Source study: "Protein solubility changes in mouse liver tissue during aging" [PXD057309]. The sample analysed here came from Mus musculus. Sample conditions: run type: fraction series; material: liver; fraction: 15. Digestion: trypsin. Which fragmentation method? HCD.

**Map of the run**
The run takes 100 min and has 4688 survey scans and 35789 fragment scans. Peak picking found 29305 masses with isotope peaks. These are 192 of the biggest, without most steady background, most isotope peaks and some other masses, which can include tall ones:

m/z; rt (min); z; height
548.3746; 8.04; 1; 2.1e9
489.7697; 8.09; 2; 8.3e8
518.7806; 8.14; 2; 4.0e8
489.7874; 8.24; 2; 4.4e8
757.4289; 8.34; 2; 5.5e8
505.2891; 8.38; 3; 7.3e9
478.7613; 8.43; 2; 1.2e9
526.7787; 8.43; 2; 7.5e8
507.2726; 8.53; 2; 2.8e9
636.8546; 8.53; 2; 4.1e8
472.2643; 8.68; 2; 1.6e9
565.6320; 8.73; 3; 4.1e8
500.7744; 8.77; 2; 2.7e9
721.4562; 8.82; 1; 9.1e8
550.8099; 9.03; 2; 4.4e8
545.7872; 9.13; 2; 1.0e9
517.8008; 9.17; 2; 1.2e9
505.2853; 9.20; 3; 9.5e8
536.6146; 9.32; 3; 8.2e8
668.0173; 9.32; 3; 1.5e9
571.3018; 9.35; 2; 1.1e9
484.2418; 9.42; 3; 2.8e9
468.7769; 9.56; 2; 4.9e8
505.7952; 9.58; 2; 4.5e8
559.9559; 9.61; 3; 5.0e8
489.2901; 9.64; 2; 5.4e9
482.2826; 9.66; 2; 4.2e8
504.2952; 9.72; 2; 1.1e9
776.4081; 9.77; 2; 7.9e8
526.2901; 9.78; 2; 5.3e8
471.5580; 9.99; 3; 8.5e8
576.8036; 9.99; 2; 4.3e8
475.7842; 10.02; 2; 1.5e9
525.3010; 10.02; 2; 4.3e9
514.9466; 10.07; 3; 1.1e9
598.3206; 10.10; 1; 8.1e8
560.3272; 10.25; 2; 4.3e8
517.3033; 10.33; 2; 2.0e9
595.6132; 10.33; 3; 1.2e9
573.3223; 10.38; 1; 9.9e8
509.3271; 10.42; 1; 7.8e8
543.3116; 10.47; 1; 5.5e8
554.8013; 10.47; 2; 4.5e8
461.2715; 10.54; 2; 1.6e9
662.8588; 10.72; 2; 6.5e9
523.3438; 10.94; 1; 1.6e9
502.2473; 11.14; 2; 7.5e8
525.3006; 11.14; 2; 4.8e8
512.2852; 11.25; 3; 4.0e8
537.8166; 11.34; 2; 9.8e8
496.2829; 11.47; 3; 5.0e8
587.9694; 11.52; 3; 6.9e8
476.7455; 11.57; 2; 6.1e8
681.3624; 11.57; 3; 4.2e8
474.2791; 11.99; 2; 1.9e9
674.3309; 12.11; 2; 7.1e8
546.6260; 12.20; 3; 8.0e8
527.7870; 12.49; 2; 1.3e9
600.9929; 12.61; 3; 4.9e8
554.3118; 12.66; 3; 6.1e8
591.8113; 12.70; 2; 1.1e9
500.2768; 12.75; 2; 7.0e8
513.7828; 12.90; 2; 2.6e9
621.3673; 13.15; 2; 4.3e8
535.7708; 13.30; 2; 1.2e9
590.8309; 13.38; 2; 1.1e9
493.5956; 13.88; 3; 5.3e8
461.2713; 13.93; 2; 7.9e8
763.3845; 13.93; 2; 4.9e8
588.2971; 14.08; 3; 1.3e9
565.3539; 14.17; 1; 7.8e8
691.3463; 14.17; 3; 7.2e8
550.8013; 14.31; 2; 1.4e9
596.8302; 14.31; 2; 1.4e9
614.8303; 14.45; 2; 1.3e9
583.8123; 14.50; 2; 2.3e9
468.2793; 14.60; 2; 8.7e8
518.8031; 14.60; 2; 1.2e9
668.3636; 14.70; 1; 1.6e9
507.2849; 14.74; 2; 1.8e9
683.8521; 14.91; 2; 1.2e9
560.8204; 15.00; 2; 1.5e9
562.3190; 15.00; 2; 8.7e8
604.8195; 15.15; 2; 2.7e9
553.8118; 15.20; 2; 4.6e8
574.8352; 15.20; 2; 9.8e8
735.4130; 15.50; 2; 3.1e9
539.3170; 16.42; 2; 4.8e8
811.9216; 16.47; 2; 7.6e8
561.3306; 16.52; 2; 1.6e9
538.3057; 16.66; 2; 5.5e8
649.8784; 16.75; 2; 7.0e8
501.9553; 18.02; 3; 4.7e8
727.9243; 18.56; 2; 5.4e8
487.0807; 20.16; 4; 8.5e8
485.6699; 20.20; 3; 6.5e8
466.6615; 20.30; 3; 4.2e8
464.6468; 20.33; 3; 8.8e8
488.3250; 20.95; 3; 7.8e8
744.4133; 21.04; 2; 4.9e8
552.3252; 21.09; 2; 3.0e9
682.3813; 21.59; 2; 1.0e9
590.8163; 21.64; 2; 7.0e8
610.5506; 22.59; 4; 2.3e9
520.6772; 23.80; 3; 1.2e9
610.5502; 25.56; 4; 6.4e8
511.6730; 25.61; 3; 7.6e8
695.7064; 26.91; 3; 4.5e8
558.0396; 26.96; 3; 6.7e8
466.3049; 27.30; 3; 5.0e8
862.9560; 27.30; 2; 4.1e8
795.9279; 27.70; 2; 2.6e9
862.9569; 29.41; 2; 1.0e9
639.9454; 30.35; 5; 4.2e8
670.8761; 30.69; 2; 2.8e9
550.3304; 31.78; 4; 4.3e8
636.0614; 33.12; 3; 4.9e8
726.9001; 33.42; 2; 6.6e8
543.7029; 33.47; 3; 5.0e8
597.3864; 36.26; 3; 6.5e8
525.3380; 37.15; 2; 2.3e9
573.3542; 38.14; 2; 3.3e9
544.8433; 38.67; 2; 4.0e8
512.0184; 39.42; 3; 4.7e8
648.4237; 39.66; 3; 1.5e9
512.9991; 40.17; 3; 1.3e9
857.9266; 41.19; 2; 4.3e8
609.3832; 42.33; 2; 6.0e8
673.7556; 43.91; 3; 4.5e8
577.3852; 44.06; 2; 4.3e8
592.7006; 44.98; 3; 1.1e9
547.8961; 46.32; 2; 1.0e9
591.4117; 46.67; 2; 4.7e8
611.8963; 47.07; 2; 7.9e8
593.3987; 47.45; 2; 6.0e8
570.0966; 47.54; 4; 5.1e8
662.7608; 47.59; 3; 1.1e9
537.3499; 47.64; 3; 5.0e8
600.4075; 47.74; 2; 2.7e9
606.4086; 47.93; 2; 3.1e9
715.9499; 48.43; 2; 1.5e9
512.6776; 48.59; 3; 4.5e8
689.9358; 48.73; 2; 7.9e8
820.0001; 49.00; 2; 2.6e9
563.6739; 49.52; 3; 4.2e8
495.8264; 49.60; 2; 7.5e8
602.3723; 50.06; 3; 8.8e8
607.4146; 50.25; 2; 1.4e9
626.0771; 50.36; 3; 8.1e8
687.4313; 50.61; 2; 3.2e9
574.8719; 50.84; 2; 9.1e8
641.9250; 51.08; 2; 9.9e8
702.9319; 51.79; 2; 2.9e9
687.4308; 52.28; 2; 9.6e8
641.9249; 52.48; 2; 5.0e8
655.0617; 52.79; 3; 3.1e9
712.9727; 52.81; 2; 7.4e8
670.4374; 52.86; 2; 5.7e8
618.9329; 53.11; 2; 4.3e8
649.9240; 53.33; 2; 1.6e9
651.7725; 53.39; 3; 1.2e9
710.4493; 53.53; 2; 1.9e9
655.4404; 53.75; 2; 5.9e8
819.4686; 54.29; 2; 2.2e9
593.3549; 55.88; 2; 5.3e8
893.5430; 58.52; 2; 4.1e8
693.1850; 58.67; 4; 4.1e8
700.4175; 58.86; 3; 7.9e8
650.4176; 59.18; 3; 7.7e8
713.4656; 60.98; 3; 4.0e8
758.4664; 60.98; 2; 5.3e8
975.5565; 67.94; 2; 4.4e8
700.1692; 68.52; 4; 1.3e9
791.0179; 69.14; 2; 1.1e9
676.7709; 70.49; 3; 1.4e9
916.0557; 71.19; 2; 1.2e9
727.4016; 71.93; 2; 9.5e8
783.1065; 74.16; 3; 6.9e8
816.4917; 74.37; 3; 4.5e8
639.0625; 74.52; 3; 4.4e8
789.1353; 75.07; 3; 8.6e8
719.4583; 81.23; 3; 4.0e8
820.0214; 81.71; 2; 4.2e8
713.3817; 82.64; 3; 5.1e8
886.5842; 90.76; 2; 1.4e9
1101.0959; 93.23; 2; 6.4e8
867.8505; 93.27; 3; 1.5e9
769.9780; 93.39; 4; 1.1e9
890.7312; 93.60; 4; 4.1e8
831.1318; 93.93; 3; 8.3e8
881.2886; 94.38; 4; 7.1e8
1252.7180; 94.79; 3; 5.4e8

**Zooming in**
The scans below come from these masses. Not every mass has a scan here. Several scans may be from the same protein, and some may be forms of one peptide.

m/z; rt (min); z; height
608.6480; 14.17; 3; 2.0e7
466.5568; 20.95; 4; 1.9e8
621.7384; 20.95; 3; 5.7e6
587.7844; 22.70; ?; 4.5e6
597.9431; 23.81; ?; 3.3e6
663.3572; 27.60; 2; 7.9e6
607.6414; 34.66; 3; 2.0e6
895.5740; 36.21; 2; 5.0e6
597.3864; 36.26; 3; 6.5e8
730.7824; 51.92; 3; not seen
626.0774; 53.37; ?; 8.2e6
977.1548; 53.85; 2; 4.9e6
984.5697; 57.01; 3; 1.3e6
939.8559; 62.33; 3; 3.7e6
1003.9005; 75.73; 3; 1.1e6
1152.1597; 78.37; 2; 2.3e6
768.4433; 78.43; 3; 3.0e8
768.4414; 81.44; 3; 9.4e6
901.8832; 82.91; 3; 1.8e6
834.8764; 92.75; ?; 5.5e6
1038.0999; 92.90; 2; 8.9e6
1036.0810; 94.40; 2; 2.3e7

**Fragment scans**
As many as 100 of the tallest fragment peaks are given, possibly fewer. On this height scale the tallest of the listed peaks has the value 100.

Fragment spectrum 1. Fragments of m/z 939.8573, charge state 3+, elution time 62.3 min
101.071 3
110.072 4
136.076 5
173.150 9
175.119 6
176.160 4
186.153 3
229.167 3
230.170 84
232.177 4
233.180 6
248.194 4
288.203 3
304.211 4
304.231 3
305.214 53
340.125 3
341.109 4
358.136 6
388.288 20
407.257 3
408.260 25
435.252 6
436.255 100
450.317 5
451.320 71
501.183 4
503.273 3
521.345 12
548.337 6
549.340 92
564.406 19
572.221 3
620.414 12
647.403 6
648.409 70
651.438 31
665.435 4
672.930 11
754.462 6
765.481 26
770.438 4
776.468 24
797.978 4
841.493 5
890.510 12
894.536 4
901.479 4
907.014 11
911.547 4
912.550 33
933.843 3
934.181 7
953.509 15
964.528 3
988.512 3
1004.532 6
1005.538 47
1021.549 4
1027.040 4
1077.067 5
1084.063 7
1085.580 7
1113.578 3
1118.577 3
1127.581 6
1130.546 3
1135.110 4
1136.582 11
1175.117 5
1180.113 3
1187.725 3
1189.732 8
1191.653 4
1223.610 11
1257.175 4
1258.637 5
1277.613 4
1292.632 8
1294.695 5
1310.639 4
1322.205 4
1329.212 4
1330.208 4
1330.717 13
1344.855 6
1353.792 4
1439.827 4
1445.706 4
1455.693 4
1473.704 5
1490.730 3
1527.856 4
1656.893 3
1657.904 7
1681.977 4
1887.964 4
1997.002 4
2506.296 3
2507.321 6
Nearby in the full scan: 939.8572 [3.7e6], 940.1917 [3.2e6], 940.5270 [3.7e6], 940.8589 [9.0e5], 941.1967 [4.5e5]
Matched peaks:
| m/z | ion |
|---|---|
| 101.071 | immonium Q |
| 136.076 | immonium Y |
| 305.214 | tag ion |
| 358.136 | QND internal |
| 408.260 | a1 |
| 436.255 | b1 |
| 451.320 | y1 |
| 521.345 | a2 |
| 549.340 | b2 |
| 564.406 | y2 |
| 620.414 | a3 |
| 648.409 | b3 |
| 651.438 | y3 |
| 672.930 | y6^2 |
| 754.462 | y7^2 |
| 765.481 | y4 |
| 770.438 | SSYK(+304.21) internal |
| 776.468 | b4 |
| 797.978 | y8^2 |
| 841.493 | y9^2 |
| 890.510 | b5 |
| 894.536 | y5-H2O |
| 907.014 | y10^2 |
| 912.550 | y5 |
| 933.843 | parent-H2O^3 |
| 934.181 | parent-NH3^3 |
| 953.509 | b11^2 |
| 964.528 | y11^2 |
| 988.512 | b6-NH3 |
| 1005.538 | b6 |
| 1021.549 | y12^2 |
| 1027.040 | b12^2 |
| 1077.067 | y13-NH3^2 |
| 1084.063 | b13^2 |
| 1085.580 | y13^2 |
| 1118.577 | b7-H2O |
| 1127.581 | b14^2 |
| 1135.110 | y14^2 |
| 1136.582 | b7 |
| 1175.117 | b15-H2O^2 |
| 1191.653 | y15^2 |
| 1223.610 | b8 |
| 1292.632 | b9-H2O |
| 1310.639 | b9 |
| 1344.855 | y6 |
| 1445.706 | a10 |
| 1455.693 | b10-H2O |
| 1473.704 | b10 |
| 1681.977 | y9 |
Putative peptide: (+304.21)-MLVQNDMSSYK(+304.21)FNSLK(+304.21) 99%

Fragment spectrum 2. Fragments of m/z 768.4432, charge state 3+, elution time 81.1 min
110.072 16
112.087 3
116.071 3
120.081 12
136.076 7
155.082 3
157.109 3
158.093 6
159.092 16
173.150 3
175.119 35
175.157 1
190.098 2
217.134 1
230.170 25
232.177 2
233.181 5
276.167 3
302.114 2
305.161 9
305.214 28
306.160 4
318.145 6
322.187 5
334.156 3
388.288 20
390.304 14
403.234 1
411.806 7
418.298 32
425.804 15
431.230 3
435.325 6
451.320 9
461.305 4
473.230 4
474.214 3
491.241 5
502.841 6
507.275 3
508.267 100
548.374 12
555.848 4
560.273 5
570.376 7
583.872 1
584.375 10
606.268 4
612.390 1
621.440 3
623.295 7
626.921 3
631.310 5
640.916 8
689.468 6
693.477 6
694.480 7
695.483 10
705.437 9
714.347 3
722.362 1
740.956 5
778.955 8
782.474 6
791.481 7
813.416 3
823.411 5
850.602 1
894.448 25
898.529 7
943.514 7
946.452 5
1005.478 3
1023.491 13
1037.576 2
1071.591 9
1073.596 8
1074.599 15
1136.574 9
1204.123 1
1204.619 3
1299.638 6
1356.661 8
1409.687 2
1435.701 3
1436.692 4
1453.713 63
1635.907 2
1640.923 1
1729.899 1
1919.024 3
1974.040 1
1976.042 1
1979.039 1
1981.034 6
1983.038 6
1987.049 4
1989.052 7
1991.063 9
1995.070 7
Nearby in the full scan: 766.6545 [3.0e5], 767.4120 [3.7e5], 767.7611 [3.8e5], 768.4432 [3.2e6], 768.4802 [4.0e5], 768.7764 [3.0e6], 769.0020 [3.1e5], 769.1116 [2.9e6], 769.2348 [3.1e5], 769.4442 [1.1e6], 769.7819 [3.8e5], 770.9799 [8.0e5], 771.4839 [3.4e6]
Matched peaks:
| m/z | ion |
|---|---|
| 112.087 | immonium R-NH3 |
| 120.081 | immonium F |
| 136.076 | immonium Y |
| 155.082 | PG internal |
| 157.109 | y1-H2O |
| 158.093 | y1-NH3 |
| 159.092 | immonium W |
| 175.119 | y1 |
| 302.114 | DW internal |
| 305.161 | y2-NH3 |
| 305.214 | tag ion |
| 306.160 | WF-CO internal |
| 318.145 | PGY internal |
| 322.187 | y2 |
| 334.156 | WF internal |
| 390.304 | a1 |
| 418.298 | b1 |
| 425.804 | b2^2 |
| 431.230 | PGYL internal |
| 491.241 | y3-NH3 |
| 502.841 | b4^2 |
| 508.267 | y3 |
| 560.273 | y9-NH3^2 |
| 584.375 | b5^2 |
| 606.268 | y4-NH3 |
| 623.295 | y4 |
| 631.310 | PGYLEA internal |
| 640.916 | b6^2 |
| 705.437 | b7^2 |
| 722.362 | y5 |
| 740.956 | b8^2 |
| 782.474 | b9-H2O^2 |
| 791.481 | b9^2 |
| 823.411 | y6 |
| 850.602 | b2 |
| 894.448 | y7 |
| 898.529 | b11^2 |
| 943.514 | y13^2 |
| 1005.478 | y8-H2O |
| 1023.491 | y8 |
| 1136.574 | y9 |
| 1299.638 | y10 |
| 1356.661 | y11 |
| 1435.701 | y12-H2O |
| 1436.692 | y12-NH3 |
| 1453.713 | y12 |
Putative peptide: (+304.21)-LK(+304.21)PGYLEATVDWFR 99%

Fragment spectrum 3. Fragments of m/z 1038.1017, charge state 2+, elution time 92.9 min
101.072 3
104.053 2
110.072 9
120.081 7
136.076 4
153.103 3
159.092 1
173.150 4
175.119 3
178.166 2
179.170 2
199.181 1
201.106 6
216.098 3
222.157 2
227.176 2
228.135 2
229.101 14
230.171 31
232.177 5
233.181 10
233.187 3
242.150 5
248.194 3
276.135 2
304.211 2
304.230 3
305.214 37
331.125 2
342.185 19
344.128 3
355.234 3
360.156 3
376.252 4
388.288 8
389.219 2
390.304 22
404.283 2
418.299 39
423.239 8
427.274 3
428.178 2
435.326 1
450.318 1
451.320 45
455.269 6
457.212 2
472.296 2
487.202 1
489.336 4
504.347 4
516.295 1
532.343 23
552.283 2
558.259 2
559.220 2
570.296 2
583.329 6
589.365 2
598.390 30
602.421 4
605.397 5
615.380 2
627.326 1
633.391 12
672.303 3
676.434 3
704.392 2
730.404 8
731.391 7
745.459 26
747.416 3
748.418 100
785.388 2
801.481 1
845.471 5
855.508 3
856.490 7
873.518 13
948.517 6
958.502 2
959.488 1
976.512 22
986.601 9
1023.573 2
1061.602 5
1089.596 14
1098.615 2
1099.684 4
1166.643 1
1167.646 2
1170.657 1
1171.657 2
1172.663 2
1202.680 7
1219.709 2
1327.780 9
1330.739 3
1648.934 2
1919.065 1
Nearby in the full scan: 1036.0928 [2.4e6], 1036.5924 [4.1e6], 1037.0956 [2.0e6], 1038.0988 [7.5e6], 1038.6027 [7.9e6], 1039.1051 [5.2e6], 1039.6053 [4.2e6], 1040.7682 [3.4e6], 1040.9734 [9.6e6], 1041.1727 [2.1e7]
Matched peaks:
| m/z | ion |
|---|---|
| 101.072 | immonium Q |
| 104.053 | immonium M |
| 120.081 | immonium F |
| 199.181 | LL-CO internal |
| 201.106 | PM-CO internal |
| 216.098 | NT internal |
| 227.176 | LL internal |
| 229.101 | PM internal |
| 242.150 | LQ internal |
| 276.135 | QF internal |
| 305.214 | tag ion |
| 331.125 | NTD internal |
| 342.185 | PML internal |
| 344.128 | DPM internal |
| 355.234 | LLQ internal |
| 389.219 | LQF internal |
| 390.304 | a1 |
| 418.299 | b1 |
| 428.178 | NTDP internal |
| 451.320 | y1 |
| 455.269 | PMLL internal |
| 457.212 | DPML internal |
| 504.347 | a2 |
| 532.343 | b2 |
| 583.329 | PMLLQ internal |
| 598.390 | y2 |
| 605.397 | a3 |
| 615.380 | b3-H2O |
| 633.391 | b3 |
| 730.404 | b4-H2O |
| 731.391 | b4-NH3 |
| 745.459 | y3 |
| 748.418 | b4 |
| 845.471 | b5 |
| 855.508 | y4-H2O |
| 856.490 | y4-NH3 |
| 873.518 | y4 |
| 948.517 | a6 |
| 958.502 | b6-H2O |
| 959.488 | b6-NH3 |
| 976.512 | b6 |
| 986.601 | y5 |
| 1061.602 | a7 |
| 1089.596 | b7 |
| 1099.684 | y6 |
| 1202.680 | b8 |
| 1327.780 | y8 |
| 1330.739 | b9 |
Putative peptide: (+304.21)-LNTDPMLLQFFK(+304.21) 99%

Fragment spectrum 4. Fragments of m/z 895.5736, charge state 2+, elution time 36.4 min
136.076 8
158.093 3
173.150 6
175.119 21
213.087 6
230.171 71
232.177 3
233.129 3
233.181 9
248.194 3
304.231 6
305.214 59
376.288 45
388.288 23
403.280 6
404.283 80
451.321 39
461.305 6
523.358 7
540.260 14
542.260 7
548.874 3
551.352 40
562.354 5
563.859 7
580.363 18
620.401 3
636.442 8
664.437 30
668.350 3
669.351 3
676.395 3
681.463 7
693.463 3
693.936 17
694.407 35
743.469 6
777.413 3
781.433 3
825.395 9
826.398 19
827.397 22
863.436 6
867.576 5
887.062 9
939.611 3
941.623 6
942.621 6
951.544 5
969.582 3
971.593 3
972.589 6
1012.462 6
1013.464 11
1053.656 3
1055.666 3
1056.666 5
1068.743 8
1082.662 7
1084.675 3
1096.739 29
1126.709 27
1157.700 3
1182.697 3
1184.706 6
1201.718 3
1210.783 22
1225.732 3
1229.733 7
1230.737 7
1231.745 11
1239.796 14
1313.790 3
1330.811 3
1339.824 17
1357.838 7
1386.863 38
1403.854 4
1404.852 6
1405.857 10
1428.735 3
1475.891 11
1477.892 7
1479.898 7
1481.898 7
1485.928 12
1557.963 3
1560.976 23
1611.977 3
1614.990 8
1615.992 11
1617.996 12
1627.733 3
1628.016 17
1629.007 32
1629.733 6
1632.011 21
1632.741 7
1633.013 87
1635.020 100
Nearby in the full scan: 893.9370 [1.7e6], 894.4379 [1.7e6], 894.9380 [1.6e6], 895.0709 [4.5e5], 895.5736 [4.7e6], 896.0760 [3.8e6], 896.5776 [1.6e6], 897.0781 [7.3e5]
Matched peaks:
| m/z | ion |
|---|---|
| 305.214 | tag ion |
| 376.288 | a1 |
| 404.283 | b1 |
| 451.321 | y1 |
| 523.358 | a2 |
| 548.874 | b4^2 |
| 551.352 | b2 |
| 562.354 | y2-H2O |
| 563.859 | y4^2 |
| 580.363 | y2 |
| 620.401 | y5^2 |
| 636.442 | a3 |
| 664.437 | b3 |
| 676.395 | y3-H2O |
| 693.463 | FLK(+304.21) internal |
| 693.936 | y6^2 |
| 694.407 | y3 |
| 887.062 | parent-NH3^2 |
| 1068.743 | a4 |
| 1096.739 | b4 |
| 1126.709 | y4 |
| 1210.783 | b5 |
| 1239.796 | y5 |
| 1339.824 | b6 |
| 1386.863 | y6 |
Putative peptide: (+304.21)-VFLK(+304.21)NEK(+304.21) 99%

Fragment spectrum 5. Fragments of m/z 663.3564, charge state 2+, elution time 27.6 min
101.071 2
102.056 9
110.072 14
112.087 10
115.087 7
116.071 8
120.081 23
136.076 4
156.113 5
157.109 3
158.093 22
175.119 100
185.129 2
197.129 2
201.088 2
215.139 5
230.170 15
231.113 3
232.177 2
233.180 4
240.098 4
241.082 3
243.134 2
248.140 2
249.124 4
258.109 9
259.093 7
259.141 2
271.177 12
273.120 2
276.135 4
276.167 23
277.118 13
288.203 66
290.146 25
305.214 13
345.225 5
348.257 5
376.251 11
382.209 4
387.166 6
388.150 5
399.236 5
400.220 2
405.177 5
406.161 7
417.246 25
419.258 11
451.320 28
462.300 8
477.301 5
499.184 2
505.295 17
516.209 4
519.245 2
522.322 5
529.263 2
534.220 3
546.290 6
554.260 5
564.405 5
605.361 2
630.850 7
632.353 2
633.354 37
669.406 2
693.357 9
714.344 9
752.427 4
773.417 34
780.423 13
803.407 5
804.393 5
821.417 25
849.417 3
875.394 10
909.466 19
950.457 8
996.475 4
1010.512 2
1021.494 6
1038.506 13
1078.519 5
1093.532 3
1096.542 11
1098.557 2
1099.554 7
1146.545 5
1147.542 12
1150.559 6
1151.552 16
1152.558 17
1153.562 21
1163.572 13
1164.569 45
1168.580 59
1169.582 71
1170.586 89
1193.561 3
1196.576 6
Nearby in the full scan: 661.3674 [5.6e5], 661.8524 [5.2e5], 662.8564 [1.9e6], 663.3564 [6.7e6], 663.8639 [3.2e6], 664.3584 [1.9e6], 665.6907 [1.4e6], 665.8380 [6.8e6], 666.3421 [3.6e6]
Matched peaks:
| m/z | ion |
|---|---|
| 101.071 | immonium Q |
| 102.056 | immonium E |
| 112.087 | immonium R-NH3 |
| 120.081 | immonium F |
| 157.109 | y1-H2O |
| 158.093 | y1-NH3 |
| 175.119 | y1 |
| 271.177 | y2-NH3 |
| 288.203 | y2 |
| 305.214 | tag ion |
| 348.257 | a1 |
| 376.251 | b1 |
| 387.166 | EQF-H2O internal |
| 388.150 | FEE-H2O internal |
| 399.236 | y3-H2O |
| 400.220 | y3-NH3 |
| 405.177 | EQF internal |
| 406.161 | FEE internal |
| 417.246 | y3 |
| 477.301 | a2 |
| 505.295 | b2 |
| 519.245 | FEEL internal |
| 529.263 | y4-NH3 |
| 534.220 | EQFE internal |
| 546.290 | y4 |
| 605.361 | a3 |
| 633.354 | b3 |
| 693.357 | y5 |
| 752.427 | a4 |
| 780.423 | b4 |
| 803.407 | y6-H2O |
| 804.393 | y6-NH3 |
| 821.417 | y6 |
| 909.466 | b5 |
| 950.457 | y7 |
| 1010.512 | a6 |
| 1038.506 | b6 |
Putative peptide: (+304.21)-AEQFEELR 99%

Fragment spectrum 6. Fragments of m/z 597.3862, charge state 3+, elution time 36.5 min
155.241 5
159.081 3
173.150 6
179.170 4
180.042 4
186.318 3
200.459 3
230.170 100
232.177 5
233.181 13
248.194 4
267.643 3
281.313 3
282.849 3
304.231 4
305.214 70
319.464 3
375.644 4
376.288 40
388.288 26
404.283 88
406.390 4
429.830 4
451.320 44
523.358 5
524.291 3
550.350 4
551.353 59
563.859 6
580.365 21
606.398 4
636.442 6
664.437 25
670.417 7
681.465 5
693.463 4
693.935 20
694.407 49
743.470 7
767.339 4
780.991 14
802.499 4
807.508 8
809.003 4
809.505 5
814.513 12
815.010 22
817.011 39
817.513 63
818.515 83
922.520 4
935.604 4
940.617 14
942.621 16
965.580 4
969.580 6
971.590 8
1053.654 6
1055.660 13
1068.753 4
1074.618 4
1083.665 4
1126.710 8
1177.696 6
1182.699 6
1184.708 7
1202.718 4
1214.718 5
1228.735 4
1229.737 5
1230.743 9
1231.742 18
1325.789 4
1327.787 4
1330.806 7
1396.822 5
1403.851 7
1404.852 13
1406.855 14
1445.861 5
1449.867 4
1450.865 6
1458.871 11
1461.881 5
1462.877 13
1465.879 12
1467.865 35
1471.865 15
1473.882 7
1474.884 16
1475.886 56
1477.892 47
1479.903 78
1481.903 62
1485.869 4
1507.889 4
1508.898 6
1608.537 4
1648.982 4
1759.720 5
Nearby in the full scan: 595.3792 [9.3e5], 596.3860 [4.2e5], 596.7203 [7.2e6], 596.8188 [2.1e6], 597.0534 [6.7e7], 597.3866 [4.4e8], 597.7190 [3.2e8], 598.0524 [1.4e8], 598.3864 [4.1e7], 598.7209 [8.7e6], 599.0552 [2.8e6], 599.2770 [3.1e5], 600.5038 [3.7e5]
The same neutral mass as scan 4, in a different charge state and at about the same time. Shared peaks include that scan's b2, b3, y1, y2, y3, y4, y4^2 and y6^2.
Matched peaks:
| m/z | ion |
|---|---|
| 305.214 | tag ion |
| 376.288 | a1 |
| 404.283 | b1 |
| 451.320 | y1 |
| 523.358 | a2 |
| 551.353 | b2 |
| 563.859 | y4^2 |
| 580.365 | y2 |
| 636.442 | a3 |
| 664.437 | b3 |
| 670.417 | b6^2 |
| 693.463 | FLK(+304.21) internal |
| 693.935 | y6^2 |
| 694.407 | y3 |
| 807.508 | FLK(+304.21)N internal |
| 1126.710 | y4 |
Putative peptide: (+304.21)-VFLK(+304.21)NEK(+304.21) 99%

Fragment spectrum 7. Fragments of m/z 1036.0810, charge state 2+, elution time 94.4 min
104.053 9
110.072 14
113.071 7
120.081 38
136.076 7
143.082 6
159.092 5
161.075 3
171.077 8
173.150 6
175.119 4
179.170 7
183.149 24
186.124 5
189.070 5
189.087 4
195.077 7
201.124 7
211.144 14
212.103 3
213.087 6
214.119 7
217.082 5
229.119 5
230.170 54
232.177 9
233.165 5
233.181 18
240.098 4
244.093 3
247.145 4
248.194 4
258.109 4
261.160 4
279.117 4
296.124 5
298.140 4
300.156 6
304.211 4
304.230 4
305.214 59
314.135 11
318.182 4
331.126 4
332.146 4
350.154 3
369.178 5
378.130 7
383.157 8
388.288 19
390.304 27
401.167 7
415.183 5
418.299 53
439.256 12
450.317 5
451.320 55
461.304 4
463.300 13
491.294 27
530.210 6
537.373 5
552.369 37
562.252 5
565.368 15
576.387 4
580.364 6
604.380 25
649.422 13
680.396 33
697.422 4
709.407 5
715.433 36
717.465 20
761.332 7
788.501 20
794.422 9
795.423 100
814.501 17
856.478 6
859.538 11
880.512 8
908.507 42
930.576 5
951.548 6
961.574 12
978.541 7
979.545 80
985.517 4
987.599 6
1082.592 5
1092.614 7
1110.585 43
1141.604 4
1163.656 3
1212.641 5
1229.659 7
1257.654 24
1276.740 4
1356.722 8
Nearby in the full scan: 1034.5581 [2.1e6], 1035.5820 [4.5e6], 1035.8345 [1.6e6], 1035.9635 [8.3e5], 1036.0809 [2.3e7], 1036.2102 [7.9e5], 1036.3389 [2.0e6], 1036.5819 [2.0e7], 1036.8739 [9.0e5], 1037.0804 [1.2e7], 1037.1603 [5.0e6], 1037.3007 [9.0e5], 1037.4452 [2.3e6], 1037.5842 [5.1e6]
Matched peaks:
| m/z | ion |
|---|---|
| 104.053 | immonium M |
| 120.081 | immonium F |
| 136.076 | immonium Y |
| 201.124 | DL-CO internal |
| 229.119 | DL internal |
| 247.145 | FV internal |
| 279.117 | MF internal |
| 300.156 | DLA internal |
| 305.214 | tag ion |
| 350.154 | AMF internal |
| 378.130 | FDD internal |
| 390.304 | a1 |
| 415.183 | DDLA internal |
| 418.299 | b1 |
| 451.320 | y1 |
| 537.373 | a2 |
| 552.369 | y2 |
| 565.368 | b2 |
| 680.396 | b3 |
| 697.422 | y3-H2O |
| 715.433 | y3 |
| 795.423 | b4 |
| 814.501 | y4 |
| 880.512 | a5 |
| 908.507 | b5 |
| 951.548 | a6 |
| 961.574 | y5 |
| 979.545 | b6 |
| 1082.592 | a7 |
| 1092.614 | y6 |
| 1110.585 | b7 |
| 1163.656 | y7 |
| 1229.659 | a8 |
| 1257.654 | b8 |
| 1276.740 | y8 |
| 1356.722 | b9 |
Putative peptide: (+304.21)-LFDDLAMFVYTK(+304.21) 99%
Likely also present: (+304.21)-WLLAAAGVEFEEK(+304.21) (2+, m/z 1036.09): y2 580.364, b2 604.380, y3 709.407, b3 717.465, b4 788.501, y4 856.478, b5 859.538, b6 930.576, y5 985.517, b7 987.599, y7 1141.604, y8 1212.641

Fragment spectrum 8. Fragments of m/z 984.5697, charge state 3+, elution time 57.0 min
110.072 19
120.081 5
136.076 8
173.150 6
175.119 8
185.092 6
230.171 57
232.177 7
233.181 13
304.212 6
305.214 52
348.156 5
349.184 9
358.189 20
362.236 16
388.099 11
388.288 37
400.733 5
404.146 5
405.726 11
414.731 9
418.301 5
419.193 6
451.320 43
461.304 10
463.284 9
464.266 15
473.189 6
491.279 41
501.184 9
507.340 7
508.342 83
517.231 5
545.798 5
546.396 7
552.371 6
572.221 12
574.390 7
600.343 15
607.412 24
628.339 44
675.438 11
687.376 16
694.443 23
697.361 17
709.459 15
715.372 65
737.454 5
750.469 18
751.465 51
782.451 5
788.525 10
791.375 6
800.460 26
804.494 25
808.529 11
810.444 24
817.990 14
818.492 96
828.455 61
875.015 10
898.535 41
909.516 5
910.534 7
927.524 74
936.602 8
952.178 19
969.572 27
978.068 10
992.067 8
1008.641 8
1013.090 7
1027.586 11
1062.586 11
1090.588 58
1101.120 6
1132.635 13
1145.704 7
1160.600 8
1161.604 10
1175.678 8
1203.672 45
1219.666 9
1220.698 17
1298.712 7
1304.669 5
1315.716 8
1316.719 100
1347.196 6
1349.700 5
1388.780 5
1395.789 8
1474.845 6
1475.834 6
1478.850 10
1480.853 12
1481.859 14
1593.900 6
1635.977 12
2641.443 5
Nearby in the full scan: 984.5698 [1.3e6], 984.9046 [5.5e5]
Matched peaks:
| m/z | ion |
|---|---|
| 110.072 | immonium H |
| 120.081 | immonium F |
| 136.076 | immonium Y |
| 185.092 | PS internal |
| 304.212 | y3^2 |
| 305.214 | tag ion |
| 348.156 | PSY internal |
| 349.184 | b4-H2O^2 |
| 358.189 | b4^2 |
| 362.236 | b1 |
| 405.726 | b5-H2O^2 |
| 414.731 | b5^2 |
| 419.193 | PSYA internal |
| 451.320 | y1 |
| 463.284 | a2 |
| 464.266 | b6^2 |
| 491.279 | b2 |
| 508.342 | y2 |
| 545.798 | b7^2 |
| 546.396 | LK(+304.21) internal |
| 600.343 | a3 |
| 607.412 | y3 |
| 628.339 | b3 |
| 687.376 | a4 |
| 694.443 | y4 |
| 697.361 | b4-H2O |
| 709.459 | YLK(+304.21) internal |
| 715.372 | b4 |
| 751.465 | y5 |
| 800.460 | a5 |
| 808.529 | VYLK(+304.21) internal |
| 810.444 | b5-H2O |
| 818.492 | b9^2 |
| 828.455 | b5 |
| 875.015 | y11^2 |
| 898.535 | y6 |
| 909.516 | b6-H2O |
| 910.534 | b11^2 |
| 927.524 | b6 |
| 969.572 | y7 |
| 992.067 | b12^2 |
| 1013.090 | y13^2 |
| 1027.586 | b13^2 |
| 1062.586 | a7 |
| 1090.588 | b7 |
| 1101.120 | b14^2 |
| 1132.635 | y8 |
| 1175.678 | a8 |
| 1203.672 | b8 |
| 1219.666 | y9 |
| 1298.712 | y10-H2O |
| 1316.719 | y10 |
| 1635.977 | b9 |
Putative peptide: (+304.21)-GEHSIVYLK(+304.21)PSYAFGSVGK(+304.21) 99%

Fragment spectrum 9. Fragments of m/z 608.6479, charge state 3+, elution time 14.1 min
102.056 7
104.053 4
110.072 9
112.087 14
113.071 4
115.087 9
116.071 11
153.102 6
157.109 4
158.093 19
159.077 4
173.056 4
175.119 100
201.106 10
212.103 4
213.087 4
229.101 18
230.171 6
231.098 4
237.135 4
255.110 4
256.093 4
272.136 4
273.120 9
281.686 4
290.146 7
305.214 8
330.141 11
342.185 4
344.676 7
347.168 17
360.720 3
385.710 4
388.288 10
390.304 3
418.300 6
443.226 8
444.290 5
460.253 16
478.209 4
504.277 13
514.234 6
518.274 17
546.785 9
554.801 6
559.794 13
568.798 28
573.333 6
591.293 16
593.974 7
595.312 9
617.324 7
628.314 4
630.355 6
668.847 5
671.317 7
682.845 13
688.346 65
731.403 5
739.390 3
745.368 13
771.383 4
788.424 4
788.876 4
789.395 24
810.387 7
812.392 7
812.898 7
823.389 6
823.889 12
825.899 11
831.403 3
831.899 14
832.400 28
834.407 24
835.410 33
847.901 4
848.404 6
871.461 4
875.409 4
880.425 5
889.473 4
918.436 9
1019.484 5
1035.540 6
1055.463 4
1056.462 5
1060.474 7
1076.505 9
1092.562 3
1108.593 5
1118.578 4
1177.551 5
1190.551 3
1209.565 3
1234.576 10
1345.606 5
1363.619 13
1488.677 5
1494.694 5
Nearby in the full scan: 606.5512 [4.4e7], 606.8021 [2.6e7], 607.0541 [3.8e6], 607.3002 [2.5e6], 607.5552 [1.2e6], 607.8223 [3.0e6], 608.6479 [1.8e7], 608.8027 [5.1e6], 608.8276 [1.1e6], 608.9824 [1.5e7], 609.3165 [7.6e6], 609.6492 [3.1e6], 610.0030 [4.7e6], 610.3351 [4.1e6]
Matched peaks:
| m/z | ion |
|---|---|
| 102.056 | immonium E |
| 104.053 | immonium M |
| 112.087 | immonium R-NH3 |
| 157.109 | y1-H2O |
| 158.093 | y1-NH3 |
| 159.077 | GT internal |
| 173.056 | GD internal |
| 175.119 | y1 |
| 201.106 | PM-CO internal |
| 213.087 | TE-H2O internal |
| 229.101 | PM internal |
| 231.098 | TE internal |
| 272.136 | y2-H2O |
| 273.120 | y2-NH3 |
| 290.146 | y2 |
| 305.214 | tag ion |
| 330.141 | y3-NH3 |
| 342.185 | PMI internal |
| 344.676 | y6^2 |
| 347.168 | y3 |
| 443.226 | y4-NH3 |
| 460.253 | y4 |
| 514.234 | PMIGD internal |
| 518.274 | b7^2 |
| 559.794 | b8-H2O^2 |
| 568.798 | b8^2 |
| 573.333 | b2-NH3 |
| 591.293 | y5 |
| 617.324 | b9^2 |
| 630.355 | b3-NH3 |
| 671.317 | y6-NH3 |
| 682.845 | b10^2 |
| 688.346 | y6 |
| 731.403 | b4-NH3 |
| 739.390 | b11^2 |
| 771.383 | y7-H2O |
| 788.424 | b5-NH3 |
| 789.395 | y7 |
| 889.473 | b6-NH3 |
| 918.436 | y8 |
| 1019.484 | y9 |
| 1035.540 | b7 |
| 1076.505 | y10 |
| 1118.578 | b8-H2O |
| 1177.551 | y11 |
| 1234.576 | y12 |
| 1345.606 | y13-H2O |
| 1363.619 | y13 |
Putative peptide: (+304.21)-REGTGTETPMIGDR 99%

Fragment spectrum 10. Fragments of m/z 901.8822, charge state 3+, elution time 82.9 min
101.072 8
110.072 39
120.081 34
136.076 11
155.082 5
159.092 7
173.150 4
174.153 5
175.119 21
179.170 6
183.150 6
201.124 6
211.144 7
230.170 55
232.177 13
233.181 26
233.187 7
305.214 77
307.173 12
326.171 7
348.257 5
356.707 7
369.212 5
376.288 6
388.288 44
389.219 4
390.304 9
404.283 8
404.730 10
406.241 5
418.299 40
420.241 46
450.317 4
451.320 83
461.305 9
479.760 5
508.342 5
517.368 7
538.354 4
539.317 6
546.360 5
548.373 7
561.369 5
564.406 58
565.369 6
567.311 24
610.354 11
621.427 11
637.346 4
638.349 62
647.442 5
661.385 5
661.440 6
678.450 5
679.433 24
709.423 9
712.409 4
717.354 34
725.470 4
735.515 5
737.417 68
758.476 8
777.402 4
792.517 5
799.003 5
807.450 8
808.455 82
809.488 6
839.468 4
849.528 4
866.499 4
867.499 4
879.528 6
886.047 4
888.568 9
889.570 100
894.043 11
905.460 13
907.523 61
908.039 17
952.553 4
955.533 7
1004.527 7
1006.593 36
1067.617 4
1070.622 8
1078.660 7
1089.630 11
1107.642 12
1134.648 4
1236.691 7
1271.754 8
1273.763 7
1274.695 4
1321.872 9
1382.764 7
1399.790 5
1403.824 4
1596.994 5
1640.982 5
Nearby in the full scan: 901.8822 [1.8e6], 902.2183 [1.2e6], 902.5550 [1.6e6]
Matched peaks:
| m/z | ion |
|---|---|
| 101.072 | immonium Q |
| 120.081 | immonium F |
| 183.150 | PI-CO internal |
| 201.124 | VT internal |
| 211.144 | PI internal |
| 305.214 | tag ion |
| 326.171 | PID internal |
| 389.219 | FAVA internal |
| 420.241 | b1 |
| 451.320 | y1 |
| 539.317 | a2 |
| 561.369 | QK(+304.21) internal |
| 564.406 | y2 |
| 567.311 | b2 |
| 610.354 | a3 |
| 638.349 | b3 |
| 661.440 | y6^2 |
| 679.433 | y3 |
| 709.423 | a4 |
| 725.470 | y7^2 |
| 737.417 | b4 |
| 758.476 | K(+304.21)PID internal |
| 792.517 | y4 |
| 799.003 | y8^2 |
| 808.455 | b5 |
| 809.488 | TFQK(+304.21) internal |
| 849.528 | y9^2 |
| 879.528 | a6 |
| 889.570 | y5 |
| 907.523 | b6 |
| 908.039 | b11^2 |
| 1006.593 | b7 |
| 1070.622 | b14^2 |
| 1089.630 | b8-H2O |
| 1107.642 | b8 |
| 1236.691 | b9-H2O |
| 1321.872 | y6 |
| 1382.764 | b10 |
| 1596.994 | y8 |
Putative peptide: (+304.21)-DFAVAVVTFQK(+304.21)PIDIK(+304.21) 99%

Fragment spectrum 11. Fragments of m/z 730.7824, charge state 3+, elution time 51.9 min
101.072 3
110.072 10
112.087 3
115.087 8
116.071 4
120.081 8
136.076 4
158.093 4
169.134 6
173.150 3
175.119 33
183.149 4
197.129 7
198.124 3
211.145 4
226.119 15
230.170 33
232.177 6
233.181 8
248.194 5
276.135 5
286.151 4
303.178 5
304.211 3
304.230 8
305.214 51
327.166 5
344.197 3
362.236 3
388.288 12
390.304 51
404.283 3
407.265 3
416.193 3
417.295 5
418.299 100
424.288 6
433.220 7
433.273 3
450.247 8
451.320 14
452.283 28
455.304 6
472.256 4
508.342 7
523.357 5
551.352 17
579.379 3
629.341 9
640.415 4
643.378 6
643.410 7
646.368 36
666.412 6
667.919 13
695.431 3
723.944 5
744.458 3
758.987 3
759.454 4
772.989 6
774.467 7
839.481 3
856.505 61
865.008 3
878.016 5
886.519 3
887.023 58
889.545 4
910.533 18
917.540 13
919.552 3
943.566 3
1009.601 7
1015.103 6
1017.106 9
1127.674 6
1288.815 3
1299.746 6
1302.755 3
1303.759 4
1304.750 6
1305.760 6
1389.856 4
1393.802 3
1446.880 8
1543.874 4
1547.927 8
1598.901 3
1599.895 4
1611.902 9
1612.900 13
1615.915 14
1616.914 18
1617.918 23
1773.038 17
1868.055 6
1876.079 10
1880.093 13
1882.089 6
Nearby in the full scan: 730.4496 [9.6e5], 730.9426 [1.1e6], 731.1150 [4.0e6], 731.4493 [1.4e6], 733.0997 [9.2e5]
Matched peaks:
| m/z | ion |
|---|---|
| 101.072 | immonium Q |
| 112.087 | immonium R-NH3 |
| 120.081 | immonium F |
| 158.093 | y1-NH3 |
| 169.134 | PV-CO internal |
| 175.119 | y1 |
| 183.149 | PL-CO internal |
| 197.129 | PV internal |
| 198.124 | PQ-CO internal |
| 211.145 | PL internal |
| 226.119 | PQ internal |
| 276.135 | FQ internal |
| 286.151 | y2-NH3 |
| 303.178 | y2 |
| 305.214 | tag ion |
| 327.166 | PQT internal |
| 344.197 | PVF internal |
| 390.304 | a1 |
| 407.265 | PLPV internal |
| 418.299 | b1 |
| 433.220 | y3-NH3 |
| 450.247 | y3 |
| 472.256 | PVFQ internal |
| 629.341 | y5-NH3 |
| 643.410 | b3 |
| 646.368 | y5 |
| 667.919 | b7^2 |
| 695.431 | y9^2 |
| 723.944 | y10^2 |
| 744.458 | b4 |
| 759.454 | y6 |
| 772.989 | b9^2 |
| 774.467 | y11^2 |
| 839.481 | y7-NH3 |
| 856.505 | y7 |
| 878.016 | y13-H2O^2 |
| 887.023 | y13^2 |
| 917.540 | PQTGTK(+304.21) internal |
| 1288.815 | y8 |
| 1389.856 | y9 |
| 1446.880 | y10 |
| 1547.927 | y11 |
| 1773.038 | y13 |
Putative peptide: (+304.21)-LPQTGTK(+304.21)PLPVFQR 99%

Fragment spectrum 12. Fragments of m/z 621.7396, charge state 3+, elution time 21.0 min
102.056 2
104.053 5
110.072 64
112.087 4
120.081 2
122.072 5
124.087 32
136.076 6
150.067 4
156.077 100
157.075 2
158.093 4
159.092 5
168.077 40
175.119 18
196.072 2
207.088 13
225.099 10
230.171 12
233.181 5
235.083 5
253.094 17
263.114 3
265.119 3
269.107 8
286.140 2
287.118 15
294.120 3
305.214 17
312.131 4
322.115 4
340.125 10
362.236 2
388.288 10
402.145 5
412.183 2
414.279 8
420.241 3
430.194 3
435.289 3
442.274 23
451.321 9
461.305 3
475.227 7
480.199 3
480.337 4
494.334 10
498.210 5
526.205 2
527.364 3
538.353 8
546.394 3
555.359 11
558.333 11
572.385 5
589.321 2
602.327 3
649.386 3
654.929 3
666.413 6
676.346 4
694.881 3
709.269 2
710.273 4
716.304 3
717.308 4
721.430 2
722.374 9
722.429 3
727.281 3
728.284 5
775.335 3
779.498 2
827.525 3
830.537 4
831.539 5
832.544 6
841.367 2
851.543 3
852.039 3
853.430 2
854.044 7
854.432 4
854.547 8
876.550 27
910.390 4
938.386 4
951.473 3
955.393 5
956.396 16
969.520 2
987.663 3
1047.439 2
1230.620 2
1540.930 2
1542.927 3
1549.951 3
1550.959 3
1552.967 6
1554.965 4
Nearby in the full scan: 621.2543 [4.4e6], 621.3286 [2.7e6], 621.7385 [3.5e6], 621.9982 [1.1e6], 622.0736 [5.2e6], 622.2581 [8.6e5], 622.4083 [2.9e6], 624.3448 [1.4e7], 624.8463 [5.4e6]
Matched peaks:
| m/z | ion |
|---|---|
| 110.072 | immonium H |
| 305.214 | tag ion |
| 414.279 | a1 |
| 442.274 | b1 |
| 451.321 | y1 |
| 494.334 | b3^2 |
| 527.364 | a2 |
| 538.353 | y2 |
| 555.359 | b2 |
| 649.386 | y3-NH3 |
| 654.929 | y6^2 |
| 666.413 | y3 |
| 779.498 | y4 |
| 876.550 | y5 |
| 987.663 | b3 |
Putative peptide: (+304.21)-HLK(+304.21)PLQSK(+304.21) 99%

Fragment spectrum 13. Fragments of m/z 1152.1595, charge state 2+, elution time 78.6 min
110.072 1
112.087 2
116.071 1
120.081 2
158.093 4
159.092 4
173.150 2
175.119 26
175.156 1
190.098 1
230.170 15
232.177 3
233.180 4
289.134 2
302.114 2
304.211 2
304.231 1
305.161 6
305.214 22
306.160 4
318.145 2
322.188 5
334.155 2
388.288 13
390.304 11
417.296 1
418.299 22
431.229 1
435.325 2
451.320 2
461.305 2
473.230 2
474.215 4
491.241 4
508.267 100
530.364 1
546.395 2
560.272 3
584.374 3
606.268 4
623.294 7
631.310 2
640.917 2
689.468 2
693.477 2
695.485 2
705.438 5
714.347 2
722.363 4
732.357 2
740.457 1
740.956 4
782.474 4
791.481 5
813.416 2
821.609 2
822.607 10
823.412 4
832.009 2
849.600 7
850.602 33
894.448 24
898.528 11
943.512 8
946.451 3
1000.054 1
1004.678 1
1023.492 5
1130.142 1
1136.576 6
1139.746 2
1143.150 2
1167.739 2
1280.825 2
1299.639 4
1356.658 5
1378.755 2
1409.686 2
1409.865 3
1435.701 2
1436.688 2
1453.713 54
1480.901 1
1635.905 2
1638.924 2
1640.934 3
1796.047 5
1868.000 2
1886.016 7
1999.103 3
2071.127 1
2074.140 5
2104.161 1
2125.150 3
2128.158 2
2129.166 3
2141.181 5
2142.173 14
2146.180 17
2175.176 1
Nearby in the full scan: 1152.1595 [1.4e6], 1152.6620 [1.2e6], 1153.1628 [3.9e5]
The same neutral mass as scan 2, in a different charge state, but 3 min earlier. The peaks in common include that scan's y6, y7, y8, y9, y10, y11, y12 and y13^2.
Matched peaks:
| m/z | ion |
|---|---|
| 112.087 | immonium R-NH3 |
| 120.081 | immonium F |
| 158.093 | y1-NH3 |
| 159.092 | immonium W |
| 175.119 | y1 |
| 302.114 | DW internal |
| 305.161 | y2-NH3 |
| 305.214 | tag ion |
| 306.160 | WF-CO internal |
| 318.145 | PGY internal |
| 322.188 | y2 |
| 334.155 | WF internal |
| 390.304 | a1 |
| 418.299 | b1 |
| 431.229 | PGYL internal |
| 491.241 | y3-NH3 |
| 508.267 | y3 |
| 530.364 | K(+304.21)P internal |
| 560.272 | y9-NH3^2 |
| 606.268 | y4-NH3 |
| 623.294 | y4 |
| 631.310 | PGYLEA internal |
| 705.438 | b7^2 |
| 722.363 | y5 |
| 740.956 | b8^2 |
| 782.474 | b9-H2O^2 |
| 791.481 | b9^2 |
| 822.607 | a2 |
| 823.412 | y6 |
| 832.009 | b10-H2O^2 |
| 850.602 | b2 |
| 894.448 | y7 |
| 898.528 | b11^2 |
| 943.512 | y13^2 |
| 1004.678 | b4 |
| 1023.492 | y8 |
| 1136.576 | y9 |
| 1139.746 | a5 |
| 1143.150 | parent-H2O^2 |
| 1167.739 | b5 |
| 1280.825 | b6 |
| 1299.639 | y10 |
| 1356.658 | y11 |
| 1409.865 | b7 |
| 1435.701 | y12-H2O |
| 1436.688 | y12-NH3 |
| 1453.713 | y12 |
| 1480.901 | b8 |
| 1796.047 | b11 |
| 1868.000 | y13-H2O |
| 1886.016 | y13 |
Putative peptide: (+304.21)-LK(+304.21)PGYLEATVDWFR 99%

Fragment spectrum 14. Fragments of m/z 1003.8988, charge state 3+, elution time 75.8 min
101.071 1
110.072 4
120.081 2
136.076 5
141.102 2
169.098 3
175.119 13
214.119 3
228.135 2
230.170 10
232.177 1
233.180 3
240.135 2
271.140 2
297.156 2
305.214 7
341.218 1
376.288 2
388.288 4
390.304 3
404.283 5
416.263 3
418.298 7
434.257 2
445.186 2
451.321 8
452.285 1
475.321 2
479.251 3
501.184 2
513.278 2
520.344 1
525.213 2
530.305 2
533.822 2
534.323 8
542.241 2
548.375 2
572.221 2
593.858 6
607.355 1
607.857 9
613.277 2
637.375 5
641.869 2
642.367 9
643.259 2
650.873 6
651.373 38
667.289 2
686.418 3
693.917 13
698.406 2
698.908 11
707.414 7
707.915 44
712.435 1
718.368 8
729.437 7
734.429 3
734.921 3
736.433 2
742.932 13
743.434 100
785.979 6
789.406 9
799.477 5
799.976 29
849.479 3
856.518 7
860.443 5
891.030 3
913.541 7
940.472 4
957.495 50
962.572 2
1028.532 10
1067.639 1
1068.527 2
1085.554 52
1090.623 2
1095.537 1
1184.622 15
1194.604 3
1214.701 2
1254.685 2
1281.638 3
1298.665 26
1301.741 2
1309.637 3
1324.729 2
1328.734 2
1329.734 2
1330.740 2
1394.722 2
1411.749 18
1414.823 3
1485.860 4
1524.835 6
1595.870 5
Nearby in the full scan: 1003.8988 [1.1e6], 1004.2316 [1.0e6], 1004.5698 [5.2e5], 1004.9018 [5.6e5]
Matched peaks:
| m/z | ion |
|---|---|
| 120.081 | immonium F |
| 141.102 | AP-CO internal |
| 169.098 | AP internal |
| 175.119 | y1 |
| 214.119 | NV internal |
| 228.135 | LN internal |
| 240.135 | APA internal |
| 271.140 | NVG internal |
| 297.156 | GAPA internal |
| 305.214 | tag ion |
| 341.218 | ILN internal |
| 416.263 | y4 |
| 434.257 | b1 |
| 479.251 | y10^2 |
| 513.278 | y5-NH3 |
| 520.344 | K(+304.21)S internal |
| 530.305 | y5 |
| 534.323 | b4^2 |
| 542.241 | PAAGMN internal |
| 607.857 | b5^2 |
| 642.367 | b6-H2O^2 |
| 651.373 | b6^2 |
| 698.908 | b7-H2O^2 |
| 707.915 | b7^2 |
| 718.368 | y7 |
| 734.429 | b8-H2O^2 |
| 734.921 | b8-NH3^2 |
| 743.434 | b8^2 |
| 789.406 | y8 |
| 799.976 | b9^2 |
| 856.518 | b10^2 |
| 860.443 | y9 |
| 913.541 | b11^2 |
| 940.472 | y10-NH3 |
| 957.495 | y10 |
| 1028.532 | y11 |
| 1067.639 | b4 |
| 1068.527 | y12-NH3 |
| 1085.554 | y12 |
| 1184.622 | y13 |
| 1214.701 | b5 |
| 1281.638 | y14-NH3 |
| 1298.665 | y14 |
| 1301.741 | b6 |
| 1324.729 | b21-NH3^2 |
| 1394.722 | y15-NH3 |
| 1411.749 | y15 |
| 1414.823 | b7 |
| 1485.860 | b8 |
| 1524.835 | y16 |
| 1595.870 | y17 |
Putative peptide: (+304.21)-EK(+304.21)SNFSLAILNVGAPAAGMNAAVR 99%

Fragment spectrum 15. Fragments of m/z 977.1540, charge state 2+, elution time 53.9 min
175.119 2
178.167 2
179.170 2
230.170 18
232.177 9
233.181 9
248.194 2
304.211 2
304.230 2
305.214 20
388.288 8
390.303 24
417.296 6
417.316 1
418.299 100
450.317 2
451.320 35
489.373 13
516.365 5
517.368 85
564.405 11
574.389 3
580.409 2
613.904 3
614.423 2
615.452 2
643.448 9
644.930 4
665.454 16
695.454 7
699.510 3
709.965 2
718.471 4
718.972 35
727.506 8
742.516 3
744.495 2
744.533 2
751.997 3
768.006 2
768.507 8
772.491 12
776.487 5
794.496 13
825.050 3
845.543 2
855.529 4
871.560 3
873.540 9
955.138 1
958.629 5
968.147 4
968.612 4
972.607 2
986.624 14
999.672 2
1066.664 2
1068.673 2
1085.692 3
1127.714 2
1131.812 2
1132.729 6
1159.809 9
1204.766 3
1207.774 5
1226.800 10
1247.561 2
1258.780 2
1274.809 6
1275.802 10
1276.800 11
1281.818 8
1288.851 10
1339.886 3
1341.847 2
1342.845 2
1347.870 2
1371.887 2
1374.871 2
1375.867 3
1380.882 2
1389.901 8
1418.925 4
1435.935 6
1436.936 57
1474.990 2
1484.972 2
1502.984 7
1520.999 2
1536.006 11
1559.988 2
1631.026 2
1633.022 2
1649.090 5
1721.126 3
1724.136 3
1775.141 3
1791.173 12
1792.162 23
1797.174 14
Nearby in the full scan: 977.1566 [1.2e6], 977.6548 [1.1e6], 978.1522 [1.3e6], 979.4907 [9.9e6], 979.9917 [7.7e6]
Matched peaks:
| m/z | ion |
|---|---|
| 305.214 | tag ion |
| 390.303 | a1 |
| 418.299 | b1 |
| 451.320 | y1 |
| 489.373 | a2 |
| 517.368 | b2 |
| 564.405 | y2 |
| 580.409 | b5^2 |
| 613.904 | y5^2 |
| 614.423 | b3 |
| 643.448 | PLK(+304.21) internal |
| 644.930 | b6^2 |
| 665.454 | y3 |
| 695.454 | b7^2 |
| 699.510 | a4 |
| 709.965 | y7-H2O^2 |
| 718.972 | y7^2 |
| 727.506 | b4 |
| 742.516 | VPLK(+304.21) internal |
| 751.997 | b8^2 |
| 768.507 | y8^2 |
| 772.491 | PLK(+304.21)E internal |
| 776.487 | y4-H2O |
| 794.496 | y4 |
| 873.540 | PLK(+304.21)ET internal |
| 968.147 | parent-H2O^2 |
| 986.624 | PLK(+304.21)ETI internal |
| 1131.812 | a5 |
| 1159.809 | b5 |
| 1226.800 | y5 |
| 1288.851 | b6 |
| 1339.886 | y6 |
| 1371.887 | b7-H2O |
| 1389.901 | b7 |
| 1418.925 | y7-H2O |
| 1436.936 | y7 |
| 1474.990 | a8 |
| 1484.972 | b8-H2O |
| 1502.984 | b8 |
| 1536.006 | y8 |
Putative peptide: (+304.21)-LVPLK(+304.21)ETIK(+304.21) 99%

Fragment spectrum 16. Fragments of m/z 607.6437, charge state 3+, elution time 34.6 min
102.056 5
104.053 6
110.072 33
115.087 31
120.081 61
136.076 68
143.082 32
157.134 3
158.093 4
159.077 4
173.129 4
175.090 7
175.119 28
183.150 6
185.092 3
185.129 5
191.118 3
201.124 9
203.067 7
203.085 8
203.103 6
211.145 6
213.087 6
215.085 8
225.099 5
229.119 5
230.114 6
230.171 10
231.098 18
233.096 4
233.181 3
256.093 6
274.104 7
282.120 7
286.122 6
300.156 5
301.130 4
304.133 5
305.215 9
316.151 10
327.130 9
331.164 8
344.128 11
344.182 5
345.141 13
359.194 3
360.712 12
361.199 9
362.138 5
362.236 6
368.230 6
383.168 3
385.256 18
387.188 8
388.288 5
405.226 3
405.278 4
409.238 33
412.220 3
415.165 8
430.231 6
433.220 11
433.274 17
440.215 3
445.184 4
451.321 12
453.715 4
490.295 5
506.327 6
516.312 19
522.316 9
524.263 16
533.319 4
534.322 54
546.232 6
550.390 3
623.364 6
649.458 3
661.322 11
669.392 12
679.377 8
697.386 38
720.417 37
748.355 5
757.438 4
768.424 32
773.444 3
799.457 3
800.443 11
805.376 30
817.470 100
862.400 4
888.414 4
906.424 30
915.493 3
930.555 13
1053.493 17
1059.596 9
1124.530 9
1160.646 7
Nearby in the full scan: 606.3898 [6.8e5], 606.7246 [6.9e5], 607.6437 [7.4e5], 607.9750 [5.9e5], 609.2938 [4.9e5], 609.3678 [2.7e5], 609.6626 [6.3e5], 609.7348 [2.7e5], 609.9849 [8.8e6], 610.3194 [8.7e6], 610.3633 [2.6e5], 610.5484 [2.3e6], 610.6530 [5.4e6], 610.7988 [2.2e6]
Matched peaks:
| m/z | ion |
|---|---|
| 110.072 | immonium H |
| 120.081 | immonium F |
| 136.076 | immonium Y |
| 158.093 | y1-NH3 |
| 159.077 | TG internal |
| 175.119 | y1 |
| 225.099 | SH internal |
| 282.120 | GSH internal |
| 301.130 | HY internal |
| 305.215 | tag ion |
| 331.164 | y4^2 |
| 361.199 | y2 |
| 362.236 | b1 |
| 383.168 | TGSH internal |
| 405.278 | a2 |
| 433.274 | b2 |
| 445.184 | GSHY internal |
| 453.715 | y7^2 |
| 506.327 | a3 |
| 516.312 | b3-H2O |
| 524.263 | y3 |
| 534.322 | b3 |
| 661.322 | y4 |
| 669.392 | a4 |
| 679.377 | b4-H2O |
| 697.386 | b4 |
| 748.355 | y5 |
| 768.424 | b5 |
| 805.376 | y6 |
| 888.414 | y7-H2O |
| 906.424 | y7 |
| 915.493 | b6 |
| 1053.493 | y8 |
| 1124.530 | y9 |
Putative peptide: (+304.21)-GATYAFTGSHYWR 99%

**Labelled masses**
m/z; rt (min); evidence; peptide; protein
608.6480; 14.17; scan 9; (+304.21)-REGTGTETPMIGDR; Fkbp4
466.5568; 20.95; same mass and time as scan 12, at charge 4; (+304.21)-HLK(+304.21)PLQSK(+304.21); Acox1
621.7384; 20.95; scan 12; (+304.21)-HLK(+304.21)PLQSK(+304.21); Acox1
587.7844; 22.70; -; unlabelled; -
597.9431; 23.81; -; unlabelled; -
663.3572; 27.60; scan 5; (+304.21)-AEQFEELR; Syne2
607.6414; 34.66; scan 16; (+304.21)-GATYAFTGSHYWR; Hpx
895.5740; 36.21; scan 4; (+304.21)-VFLK(+304.21)NEK(+304.21); Ppa1
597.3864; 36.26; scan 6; (+304.21)-VFLK(+304.21)NEK(+304.21); Ppa1
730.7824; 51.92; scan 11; (+304.21)-LPQTGTK(+304.21)PLPVFQR; Syne2
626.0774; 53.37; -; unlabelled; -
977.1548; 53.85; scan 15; (+304.21)-LVPLK(+304.21)ETIK(+304.21); Atp5f1b
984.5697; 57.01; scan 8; (+304.21)-GEHSIVYLK(+304.21)PSYAFGSVGK(+304.21); Fkbp4
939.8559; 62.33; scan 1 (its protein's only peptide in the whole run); (+304.21)-MLVQNDMSSYK(+304.21)FNSLK(+304.21); Acsm3 (rests on one peptide)
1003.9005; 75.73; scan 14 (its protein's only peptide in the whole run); (+304.21)-EK(+304.21)SNFSLAILNVGAPAAGMNAAVR; Pfkl (rests on one peptide)
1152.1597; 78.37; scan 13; (+304.21)-LK(+304.21)PGYLEATVDWFR; Ppa1
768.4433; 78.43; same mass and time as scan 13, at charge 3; (+304.21)-LK(+304.21)PGYLEATVDWFR; Ppa1
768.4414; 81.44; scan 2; (+304.21)-LK(+304.21)PGYLEATVDWFR; Ppa1
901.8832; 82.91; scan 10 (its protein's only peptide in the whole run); (+304.21)-DFAVAVVTFQK(+304.21)PIDIK(+304.21); Parp14 (rests on one peptide)
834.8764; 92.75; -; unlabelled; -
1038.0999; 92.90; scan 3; (+304.21)-LNTDPMLLQFFK(+304.21); Usp7
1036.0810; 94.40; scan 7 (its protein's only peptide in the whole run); (+304.21)-LFDDLAMFVYTK(+304.21); Pex11g (rests on one peptide)

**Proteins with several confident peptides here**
- Scans 2, 4, 6 and 13: 2 peptides of Inorganic pyrophosphatase (Ppa1, Q9D819). These scans cover residues 19-25 and 178-191 of its 289 residues.
- Scans 5 and 11: 2 peptides of Nesprin-2 (Syne2, Q6ZWQ0). These scans cover residues 3608-3615 and 3946-3959 of its 6874 residues.
- Scans 8 and 9: 2 peptides of Peptidyl-prolyl cis-trans isomerase FKBP4 (Fkbp4, P30416). These scans cover residues 39-52 and 214-232 of its 458 residues.